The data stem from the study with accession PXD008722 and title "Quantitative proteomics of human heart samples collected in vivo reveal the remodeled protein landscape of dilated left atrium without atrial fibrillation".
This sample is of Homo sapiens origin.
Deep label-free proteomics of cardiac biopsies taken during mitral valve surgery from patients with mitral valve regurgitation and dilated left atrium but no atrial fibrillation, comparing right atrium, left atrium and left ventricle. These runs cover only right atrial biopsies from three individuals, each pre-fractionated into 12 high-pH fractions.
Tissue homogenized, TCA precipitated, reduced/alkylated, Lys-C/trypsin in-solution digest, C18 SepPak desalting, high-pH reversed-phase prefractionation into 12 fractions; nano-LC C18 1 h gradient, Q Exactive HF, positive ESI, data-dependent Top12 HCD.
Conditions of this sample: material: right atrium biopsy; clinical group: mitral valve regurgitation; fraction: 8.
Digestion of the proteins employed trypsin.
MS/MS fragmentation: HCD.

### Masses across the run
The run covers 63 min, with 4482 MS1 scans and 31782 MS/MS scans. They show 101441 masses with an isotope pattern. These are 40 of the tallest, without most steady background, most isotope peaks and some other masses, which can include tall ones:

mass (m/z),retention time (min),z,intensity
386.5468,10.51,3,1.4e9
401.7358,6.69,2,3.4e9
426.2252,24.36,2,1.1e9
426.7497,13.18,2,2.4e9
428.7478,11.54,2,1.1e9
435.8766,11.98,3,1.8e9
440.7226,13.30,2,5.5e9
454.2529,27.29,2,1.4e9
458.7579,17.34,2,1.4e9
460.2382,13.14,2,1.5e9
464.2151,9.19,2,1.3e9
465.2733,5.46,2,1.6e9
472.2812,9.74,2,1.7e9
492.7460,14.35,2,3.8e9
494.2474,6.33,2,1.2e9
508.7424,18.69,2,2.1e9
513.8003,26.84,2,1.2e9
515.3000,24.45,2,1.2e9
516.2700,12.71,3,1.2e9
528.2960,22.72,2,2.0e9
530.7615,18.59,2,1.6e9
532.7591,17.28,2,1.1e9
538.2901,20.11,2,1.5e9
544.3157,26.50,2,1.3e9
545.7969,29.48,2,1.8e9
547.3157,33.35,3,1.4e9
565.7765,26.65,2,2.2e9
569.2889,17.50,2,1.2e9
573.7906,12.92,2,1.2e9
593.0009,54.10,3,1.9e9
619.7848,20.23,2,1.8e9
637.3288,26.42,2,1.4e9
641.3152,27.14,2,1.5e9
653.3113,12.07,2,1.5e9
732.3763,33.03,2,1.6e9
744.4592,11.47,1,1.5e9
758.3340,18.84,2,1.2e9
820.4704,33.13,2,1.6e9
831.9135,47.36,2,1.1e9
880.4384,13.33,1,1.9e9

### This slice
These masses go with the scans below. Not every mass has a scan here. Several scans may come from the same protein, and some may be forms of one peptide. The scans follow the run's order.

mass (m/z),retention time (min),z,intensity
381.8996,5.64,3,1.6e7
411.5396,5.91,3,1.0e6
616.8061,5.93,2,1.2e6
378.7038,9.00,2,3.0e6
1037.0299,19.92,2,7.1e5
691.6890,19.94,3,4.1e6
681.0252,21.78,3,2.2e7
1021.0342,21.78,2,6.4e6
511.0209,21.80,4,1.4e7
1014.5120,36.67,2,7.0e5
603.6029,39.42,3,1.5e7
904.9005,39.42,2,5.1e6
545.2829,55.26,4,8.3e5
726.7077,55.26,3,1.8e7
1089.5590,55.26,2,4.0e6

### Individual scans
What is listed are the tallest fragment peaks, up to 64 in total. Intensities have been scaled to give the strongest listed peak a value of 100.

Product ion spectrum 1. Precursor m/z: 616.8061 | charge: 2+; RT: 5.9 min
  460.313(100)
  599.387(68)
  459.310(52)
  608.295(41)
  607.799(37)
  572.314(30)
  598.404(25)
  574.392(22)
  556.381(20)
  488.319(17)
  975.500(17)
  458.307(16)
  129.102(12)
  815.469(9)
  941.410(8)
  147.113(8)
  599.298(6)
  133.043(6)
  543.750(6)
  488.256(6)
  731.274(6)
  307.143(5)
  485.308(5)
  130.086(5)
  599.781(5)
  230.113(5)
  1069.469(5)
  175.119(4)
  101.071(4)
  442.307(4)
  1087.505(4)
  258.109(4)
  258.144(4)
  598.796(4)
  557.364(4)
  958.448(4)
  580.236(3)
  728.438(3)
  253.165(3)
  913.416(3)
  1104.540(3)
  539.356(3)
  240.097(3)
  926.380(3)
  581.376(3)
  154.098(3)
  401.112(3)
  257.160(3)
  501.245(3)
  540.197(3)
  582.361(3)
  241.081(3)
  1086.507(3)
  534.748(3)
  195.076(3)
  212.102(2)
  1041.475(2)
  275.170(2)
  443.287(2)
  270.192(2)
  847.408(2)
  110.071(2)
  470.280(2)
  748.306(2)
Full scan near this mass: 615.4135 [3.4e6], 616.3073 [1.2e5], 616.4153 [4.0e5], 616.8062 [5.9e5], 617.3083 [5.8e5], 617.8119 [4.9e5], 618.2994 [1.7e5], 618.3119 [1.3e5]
Matches:
1. QEC[Carbamidomethyl]SSRPLQK (0.99)
Protein: E3 ubiquitin-protein ligase TRIM63 (TRIM63, Q969Q1)
Fragment annotation:
- 608.30: p-NH3(2+)
- 607.80: p-H2O(2+)
- 975.50: y8
- 129.10: y1-H2O
- 815.47: y7
- 941.41: b8-NH3
- 147.11: y1
- 133.04: immonium C(cam)
- 543.75: b9(2+)
- 488.26: y8(2+)
- 731.27: b6-NH3
- 485.31: y4
- 130.09: y1-NH3
- 230.11: a2
- 1069.47: b9-NH3
- 101.07: a1
- 1087.51: y9-NH3
- 258.11: b2
- 258.14: y2-NH3
- 958.45: b8
- 728.44: y6
- 1104.54: y9
- 240.10: b2-H2O
- 401.11: b3-NH3
- 257.16: y2-H2O
- 241.08: b2-NH3
- 1086.51: b9
- 534.75: b9-H2O(2+)
- 275.17: y2
- 748.31: b6

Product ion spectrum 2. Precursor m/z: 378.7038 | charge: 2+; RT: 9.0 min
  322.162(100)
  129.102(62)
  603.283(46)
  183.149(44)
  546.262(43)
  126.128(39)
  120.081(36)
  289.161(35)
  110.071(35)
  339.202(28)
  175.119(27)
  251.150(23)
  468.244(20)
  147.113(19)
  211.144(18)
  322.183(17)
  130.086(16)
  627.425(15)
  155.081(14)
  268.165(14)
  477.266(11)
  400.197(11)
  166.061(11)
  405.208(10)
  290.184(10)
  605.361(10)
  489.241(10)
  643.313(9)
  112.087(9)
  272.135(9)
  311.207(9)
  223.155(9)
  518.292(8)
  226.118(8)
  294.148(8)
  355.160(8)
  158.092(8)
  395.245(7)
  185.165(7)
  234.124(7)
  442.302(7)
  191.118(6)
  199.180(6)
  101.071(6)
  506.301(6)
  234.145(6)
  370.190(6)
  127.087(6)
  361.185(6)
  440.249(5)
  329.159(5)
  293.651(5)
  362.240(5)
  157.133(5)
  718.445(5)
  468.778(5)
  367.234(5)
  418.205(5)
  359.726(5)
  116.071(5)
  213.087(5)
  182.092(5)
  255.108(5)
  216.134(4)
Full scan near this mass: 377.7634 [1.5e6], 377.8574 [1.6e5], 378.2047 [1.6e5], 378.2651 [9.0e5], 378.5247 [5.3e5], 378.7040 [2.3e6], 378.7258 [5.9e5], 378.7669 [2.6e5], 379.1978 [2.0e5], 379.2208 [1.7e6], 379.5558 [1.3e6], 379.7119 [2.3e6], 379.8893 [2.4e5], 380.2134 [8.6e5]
Matches:
1. LPQEGGR (0.98)
Protein: Isoform 3 of Fas-binding factor 1 (FBF1, Q8TES7-3)
Fragment annotation:
- 322.16: y6(2+)
- 183.15: a2
- 546.26: y5
- 289.16: y3
- 339.20: b3
- 175.12: y1
- 468.24: b4
- 211.14: b2
- 400.20: y4-H2O
- 643.31: y6
- 112.09: immonium R-NH3
- 272.14: y3-NH3
- 311.21: a3
- 355.16: internal PQE
- 158.09: y1-NH3
- 101.07: immonium Q
- 370.19: p-NH3(2+)
- 440.25: a4
- 418.21: y4
Probably mixed in: QAFALKDKSK, 3+, precursor 379.22. Ions: y1 147.11, y2 234.15, y3 362.24, y4 477.27, y5 605.36, y6 718.45

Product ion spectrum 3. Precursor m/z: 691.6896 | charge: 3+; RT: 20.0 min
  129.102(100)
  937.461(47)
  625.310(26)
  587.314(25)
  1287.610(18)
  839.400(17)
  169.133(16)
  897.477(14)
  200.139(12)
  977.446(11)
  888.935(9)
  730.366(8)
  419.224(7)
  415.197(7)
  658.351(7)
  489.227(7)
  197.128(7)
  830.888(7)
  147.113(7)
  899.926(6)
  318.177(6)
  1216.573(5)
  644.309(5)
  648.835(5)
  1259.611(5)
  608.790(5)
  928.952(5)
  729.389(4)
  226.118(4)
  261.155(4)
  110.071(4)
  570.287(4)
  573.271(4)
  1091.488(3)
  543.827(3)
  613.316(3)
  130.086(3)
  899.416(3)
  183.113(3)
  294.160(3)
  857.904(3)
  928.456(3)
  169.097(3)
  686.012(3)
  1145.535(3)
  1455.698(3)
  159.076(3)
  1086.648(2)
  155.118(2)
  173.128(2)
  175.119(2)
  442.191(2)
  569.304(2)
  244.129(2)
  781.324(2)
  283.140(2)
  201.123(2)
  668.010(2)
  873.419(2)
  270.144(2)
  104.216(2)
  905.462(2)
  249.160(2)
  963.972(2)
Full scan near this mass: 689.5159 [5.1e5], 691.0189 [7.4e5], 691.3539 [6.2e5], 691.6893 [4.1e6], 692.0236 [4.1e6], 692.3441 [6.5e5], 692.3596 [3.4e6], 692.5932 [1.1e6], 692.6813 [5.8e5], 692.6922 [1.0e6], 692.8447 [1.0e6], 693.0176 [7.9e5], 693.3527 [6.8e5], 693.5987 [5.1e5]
Matches:
1. AKPVW[Dioxidation]YAGRDPAAAPATGNK (0.90)
Protein: 2-oxoglutarate dehydrogenase complex component E1 (OGDH, Q02218)
Fragment annotation:
- 129.10: y1-H2O
- 937.46: y18(2+)
- 625.31: y18(3+)
- 587.31: y6
- 839.40: y16(2+)
- 169.13: internal PV-CO
- 897.48: y10
- 200.14: b2
- 888.94: y17(2+)
- 730.37: y15(2+)
- 419.22: y4
- 415.20: internal PVW[Dioxidation]
- 658.35: y7
- 197.13: internal PV
- 830.89: y16-NH3(2+)
- 147.11: y1
- 318.18: y3
- 648.84: y14(2+)
- 928.95: y18-NH3(2+)
- 729.39: y8
- 261.16: y2
- 570.29: y6-NH3
- 613.32: y13(2+)
- 130.09: y1-NH3
- 183.11: b2-NH3
- 294.16: y6(2+)
- 928.46: y18-H2O(2+)
- 169.10: internal PA
- 686.01: p-NH3(3+)
- 159.08: internal TG
- 569.30: y6-H2O
- 244.13: y2-NH3
- 668.01: y19(3+)
- 270.14: internal PAT
- 963.97: b19(2+)

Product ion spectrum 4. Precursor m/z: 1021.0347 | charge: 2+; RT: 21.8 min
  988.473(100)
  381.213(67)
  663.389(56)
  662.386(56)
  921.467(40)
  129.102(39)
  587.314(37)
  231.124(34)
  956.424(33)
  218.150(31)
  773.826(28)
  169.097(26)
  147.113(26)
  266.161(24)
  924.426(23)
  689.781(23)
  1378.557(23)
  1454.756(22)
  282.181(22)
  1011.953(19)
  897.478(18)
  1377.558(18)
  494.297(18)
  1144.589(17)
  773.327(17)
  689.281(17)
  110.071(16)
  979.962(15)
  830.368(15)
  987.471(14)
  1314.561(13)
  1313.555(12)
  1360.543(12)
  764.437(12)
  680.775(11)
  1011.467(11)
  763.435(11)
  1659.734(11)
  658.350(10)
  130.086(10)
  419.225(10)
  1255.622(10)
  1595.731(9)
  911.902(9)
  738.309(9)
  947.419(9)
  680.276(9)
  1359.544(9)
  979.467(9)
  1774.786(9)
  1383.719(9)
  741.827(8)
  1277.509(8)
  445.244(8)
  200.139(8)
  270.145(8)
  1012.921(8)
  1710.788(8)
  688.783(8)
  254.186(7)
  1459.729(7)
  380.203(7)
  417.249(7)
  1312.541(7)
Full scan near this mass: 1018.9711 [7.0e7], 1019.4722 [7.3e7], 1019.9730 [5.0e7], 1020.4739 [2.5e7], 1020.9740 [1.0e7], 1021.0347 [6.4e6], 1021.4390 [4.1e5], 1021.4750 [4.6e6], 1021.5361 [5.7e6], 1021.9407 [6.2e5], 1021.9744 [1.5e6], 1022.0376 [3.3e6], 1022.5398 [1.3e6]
Relative to scan 3, the neutral mass is about 31.99 Da lighter. Recurring here: that scan's b2, y1, y4, y6, y7 and y10. Shifted by that mass, divided by the ion's charge: scan 3's y18(2+) to 921.47.
Matches:
1. AKPVWYAGRDPAAAPATGNK (0.90)
Protein: 2-oxoglutarate dehydrogenase complex component E1 (OGDH, Q02218)
Fragment annotation:
- 921.47: y18(2+)
- 129.10: y1-H2O
- 587.31: y6
- 147.11: y1
- 1454.76: b14
- 897.48: y10
- 1144.59: b10
- 658.35: y7
- 130.09: y1-NH3
- 419.23: y4
- 1383.72: b13
- 200.14: b2
- 1459.73: y15

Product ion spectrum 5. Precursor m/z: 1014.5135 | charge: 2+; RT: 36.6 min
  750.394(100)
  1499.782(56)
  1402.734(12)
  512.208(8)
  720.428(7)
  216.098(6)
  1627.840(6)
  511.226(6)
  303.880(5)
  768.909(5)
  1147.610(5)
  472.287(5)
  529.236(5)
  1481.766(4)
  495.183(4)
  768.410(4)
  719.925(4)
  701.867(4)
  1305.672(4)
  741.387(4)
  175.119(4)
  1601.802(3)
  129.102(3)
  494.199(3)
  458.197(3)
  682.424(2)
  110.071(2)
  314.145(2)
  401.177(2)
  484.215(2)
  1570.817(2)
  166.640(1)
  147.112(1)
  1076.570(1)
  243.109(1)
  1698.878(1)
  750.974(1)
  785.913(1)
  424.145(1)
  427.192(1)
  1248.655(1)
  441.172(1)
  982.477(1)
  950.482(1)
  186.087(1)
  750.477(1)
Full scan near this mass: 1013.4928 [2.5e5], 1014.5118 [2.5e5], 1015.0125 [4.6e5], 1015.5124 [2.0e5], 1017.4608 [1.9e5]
Matches: no confident match

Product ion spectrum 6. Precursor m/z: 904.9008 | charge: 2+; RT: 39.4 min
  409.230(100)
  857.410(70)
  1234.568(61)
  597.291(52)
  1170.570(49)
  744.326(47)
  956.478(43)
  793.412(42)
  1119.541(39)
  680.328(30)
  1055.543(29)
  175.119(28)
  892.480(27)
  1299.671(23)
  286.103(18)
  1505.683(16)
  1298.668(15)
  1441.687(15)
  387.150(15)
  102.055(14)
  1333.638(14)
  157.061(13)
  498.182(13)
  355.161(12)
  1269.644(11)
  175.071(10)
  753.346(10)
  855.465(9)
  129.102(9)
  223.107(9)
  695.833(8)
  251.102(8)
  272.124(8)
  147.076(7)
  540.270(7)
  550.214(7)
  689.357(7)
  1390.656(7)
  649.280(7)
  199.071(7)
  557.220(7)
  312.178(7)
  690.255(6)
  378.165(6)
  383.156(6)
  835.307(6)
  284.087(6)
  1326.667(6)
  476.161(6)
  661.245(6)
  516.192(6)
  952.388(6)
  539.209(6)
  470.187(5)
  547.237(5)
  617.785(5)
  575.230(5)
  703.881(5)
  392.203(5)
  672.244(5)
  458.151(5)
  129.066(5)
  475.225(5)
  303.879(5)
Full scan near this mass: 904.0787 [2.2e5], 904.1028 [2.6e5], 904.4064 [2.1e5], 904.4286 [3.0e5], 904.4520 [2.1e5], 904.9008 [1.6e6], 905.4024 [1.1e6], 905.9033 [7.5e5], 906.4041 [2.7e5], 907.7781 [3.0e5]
Matches:
1. SSEN[Deamidated]GVDYVIM[Oxidation]GMPHR (0.99)
Protein: 2-oxoglutarate dehydrogenase complex component E1 (OGDH, Q02218)
Fragment annotation:
- 409.23: y3
- 857.41: y7
- 1234.57: y10
- 597.29: y5
- 1170.57: y10-CH4SO
- 744.33: y6
- 956.48: y8
- 793.41: y7-CH4SO
- 1119.54: y9
- 680.33: y6-CH4SO
- 1055.54: y9-CH4SO
- 175.12: y1
- 892.48: y8-CH4SO
- 286.10: b3-H2O
- 1505.68: y13
- 1441.69: y13-CH4SO
- 387.15: internal N[Deamidated]GVD
- 102.06: immonium E
- 1333.64: y11
- 157.06: b2-H2O
- 1269.64: y11-CH4SO
- 175.07: b2
- 753.35: y13(2+)
- 695.83: y12(2+)
- 272.12: internal N[Deamidated]GV
- 147.08: a2
- 540.27: y4
- 1390.66: y12
- 557.22: b6-H2O
- 312.18: y2
- 690.26: b7
- 378.17: internal VDY
- 835.31: b8-H2O
- 1326.67: y12-CH4SO
- 476.16: b5
- 952.39: b9
- 547.24: a6
- 617.79: y10(2+)
- 575.23: b6
- 392.20: y3-NH3
- 672.24: b7-H2O
- 458.15: b5-H2O

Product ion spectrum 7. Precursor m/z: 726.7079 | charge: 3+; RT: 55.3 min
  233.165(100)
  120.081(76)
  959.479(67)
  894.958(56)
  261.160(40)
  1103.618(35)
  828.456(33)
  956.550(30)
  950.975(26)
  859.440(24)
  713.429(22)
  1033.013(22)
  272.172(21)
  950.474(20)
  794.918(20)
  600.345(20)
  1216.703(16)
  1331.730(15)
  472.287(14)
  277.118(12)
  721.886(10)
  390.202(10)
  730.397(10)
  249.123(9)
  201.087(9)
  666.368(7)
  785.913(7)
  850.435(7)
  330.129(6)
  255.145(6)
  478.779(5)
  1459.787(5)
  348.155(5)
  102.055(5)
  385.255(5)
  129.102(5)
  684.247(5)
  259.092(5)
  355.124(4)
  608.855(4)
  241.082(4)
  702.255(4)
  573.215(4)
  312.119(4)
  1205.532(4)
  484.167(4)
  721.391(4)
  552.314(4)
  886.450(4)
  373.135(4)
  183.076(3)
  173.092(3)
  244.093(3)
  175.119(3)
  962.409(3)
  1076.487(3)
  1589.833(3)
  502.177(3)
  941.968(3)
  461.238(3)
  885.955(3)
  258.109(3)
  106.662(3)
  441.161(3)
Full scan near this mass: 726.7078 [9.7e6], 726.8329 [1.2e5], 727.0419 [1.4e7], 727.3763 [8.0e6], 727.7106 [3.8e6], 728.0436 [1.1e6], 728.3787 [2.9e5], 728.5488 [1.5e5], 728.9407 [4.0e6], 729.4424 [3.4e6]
Matches:
1. LFEAEEQDLFKDIQSLPR (0.99)
Protein: EH domain-containing protein 1 (EHD1, Q9H4M9)
Fragment annotation:
- 233.17: a2
- 120.08: immonium F
- 959.48: y16(2+)
- 894.96: y15(2+)
- 261.16: b2
- 1103.62: y9
- 828.46: y7
- 956.55: y8
- 950.98: y16-NH3(2+)
- 859.44: y14(2+)
- 713.43: y6
- 1033.01: y17(2+)
- 272.17: y2
- 950.47: y16-H2O(2+)
- 794.92: y13(2+)
- 600.35: y5
- 1216.70: y10
- 1331.73: y11
- 472.29: y4
- 277.12: internal FE
- 721.89: y12-NH3(2+)
- 390.20: b3
- 730.40: y12(2+)
- 249.12: internal FE-CO
- 201.09: internal EA
- 666.37: y11(2+)
- 785.91: y13-H2O(2+)
- 850.44: y14-H2O(2+)
- 330.13: internal EAE
- 255.15: y2-NH3
- 478.78: y8(2+)
- 1459.79: y12
- 348.16: internal FEA
- 102.06: immonium E
- 385.26: y3
- 259.09: internal EE
- 355.12: internal EQD-H2O
- 608.86: y10(2+)
- 241.08: internal EE-H2O
- 312.12: internal EAE-H2O
- 1205.53: b10-NH3
- 721.39: y12-H2O(2+)
- 552.31: y9(2+)
- 886.45: y15-NH3(2+)
- 373.14: internal EQD
- 183.08: internal EA-H2O
- 173.09: internal EA-CO
- 244.09: internal QD
- 175.12: y1
- 962.41: b8
- 502.18: internal EEQD
- 461.24: b4
- 885.96: y15-H2O(2+)
- 258.11: internal EQ

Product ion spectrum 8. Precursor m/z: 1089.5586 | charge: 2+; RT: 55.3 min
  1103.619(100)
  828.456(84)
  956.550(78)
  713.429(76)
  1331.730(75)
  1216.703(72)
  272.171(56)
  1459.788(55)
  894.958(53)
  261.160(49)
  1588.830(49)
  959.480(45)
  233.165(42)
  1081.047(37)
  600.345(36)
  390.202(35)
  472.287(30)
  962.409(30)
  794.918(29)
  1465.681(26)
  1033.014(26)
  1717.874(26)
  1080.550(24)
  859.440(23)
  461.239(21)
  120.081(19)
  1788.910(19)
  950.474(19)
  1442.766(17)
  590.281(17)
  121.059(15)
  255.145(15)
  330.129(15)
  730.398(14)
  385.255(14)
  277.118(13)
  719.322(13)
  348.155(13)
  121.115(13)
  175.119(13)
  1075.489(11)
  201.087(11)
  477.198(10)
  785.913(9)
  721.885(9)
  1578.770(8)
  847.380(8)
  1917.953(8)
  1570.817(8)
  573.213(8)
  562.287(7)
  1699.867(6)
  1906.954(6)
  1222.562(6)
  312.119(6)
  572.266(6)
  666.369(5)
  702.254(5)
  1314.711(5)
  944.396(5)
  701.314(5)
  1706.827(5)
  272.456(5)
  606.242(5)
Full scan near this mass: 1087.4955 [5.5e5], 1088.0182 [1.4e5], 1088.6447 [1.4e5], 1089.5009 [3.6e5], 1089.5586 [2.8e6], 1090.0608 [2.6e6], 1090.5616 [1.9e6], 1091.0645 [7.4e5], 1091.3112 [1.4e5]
The same neutral mass as scan 7, at another charge and at about the same time. Recurring here: scan 7's y11(2+), y12, y12(2+), y13(2+), y14(2+), y15(2+), y16(2+) and y17(2+).
Matches:
1. LFEAEEQDLFKDIQSLPR (0.99)
Protein: EH domain-containing protein 1 (EHD1, Q9H4M9)
Fragment annotation:
- 1103.62: y9
- 828.46: y7
- 956.55: y8
- 713.43: y6
- 1331.73: y11
- 1216.70: y10
- 272.17: y2
- 1459.79: y12
- 894.96: y15(2+)
- 261.16: b2
- 1588.83: y13
- 959.48: y16(2+)
- 233.17: a2
- 1081.05: p-NH3(2+)
- 600.35: y5
- 390.20: b3
- 472.29: y4
- 962.41: b8
- 794.92: y13(2+)
- 1465.68: b12
- 1033.01: y17(2+)
- 1717.87: y14
- 1080.55: p-H2O(2+)
- 859.44: y14(2+)
- 461.24: b4
- 120.08: immonium F
- 1788.91: y15
- 950.47: y16-H2O(2+)
- 1442.77: y12-NH3
- 590.28: b5
- 255.15: y2-NH3
- 330.13: internal EAE
- 730.40: y12(2+)
- 385.26: y3
- 277.12: internal FE
- 719.32: b6
- 348.16: internal FEA
- 175.12: y1
- 1075.49: b9
- 201.09: internal EA
- 477.20: internal FEAE
- 785.91: y13-H2O(2+)
- 721.89: y12-NH3(2+)
- 1578.77: b13
- 847.38: b7
- 1917.95: y16
- 1570.82: y13-H2O
- 562.29: a5
- 1699.87: y14-H2O
- 1906.95: b16
- 1222.56: b10
- 312.12: internal EAE-H2O
- 572.27: b5-H2O
- 666.37: y11(2+)
- 1314.71: y11-NH3
- 944.40: b8-H2O
- 701.31: b6-H2O
- 1706.83: b14

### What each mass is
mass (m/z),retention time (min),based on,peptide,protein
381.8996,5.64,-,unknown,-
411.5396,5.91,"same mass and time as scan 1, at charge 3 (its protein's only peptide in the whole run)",QEC[Carbamidomethyl]SSRPLQK,TRIM63 (rests on one peptide)
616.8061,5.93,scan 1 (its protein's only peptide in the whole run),QEC[Carbamidomethyl]SSRPLQK,TRIM63 (rests on one peptide)
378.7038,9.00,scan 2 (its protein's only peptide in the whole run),LPQEGGR,FBF1 (rests on one peptide)
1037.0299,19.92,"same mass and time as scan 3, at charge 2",AKPVW[Dioxidation]YAGRDPAAAPATGNK,OGDH
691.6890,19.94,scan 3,AKPVW[Dioxidation]YAGRDPAAAPATGNK,OGDH
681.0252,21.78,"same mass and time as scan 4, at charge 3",AKPVWYAGRDPAAAPATGNK,OGDH
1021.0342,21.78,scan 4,AKPVWYAGRDPAAAPATGNK,OGDH
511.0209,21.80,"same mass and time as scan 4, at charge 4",AKPVWYAGRDPAAAPATGNK,OGDH
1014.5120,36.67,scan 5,unknown,-
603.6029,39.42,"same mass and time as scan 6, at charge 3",SSEN[Deamidated]GVDYVIM[Oxidation]GMPHR,OGDH
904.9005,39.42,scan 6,SSEN[Deamidated]GVDYVIM[Oxidation]GMPHR,OGDH
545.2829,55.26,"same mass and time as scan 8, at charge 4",LFEAEEQDLFKDIQSLPR,EHD1
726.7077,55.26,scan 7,LFEAEEQDLFKDIQSLPR,EHD1
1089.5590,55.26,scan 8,LFEAEEQDLFKDIQSLPR,EHD1

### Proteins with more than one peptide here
- Scans 3, 4 and 6: 2 peptides of 2-oxoglutarate dehydrogenase complex component E1 (OGDH, Q02218). These scans cover residues 297-312 and 980-999 of its 1023 residues.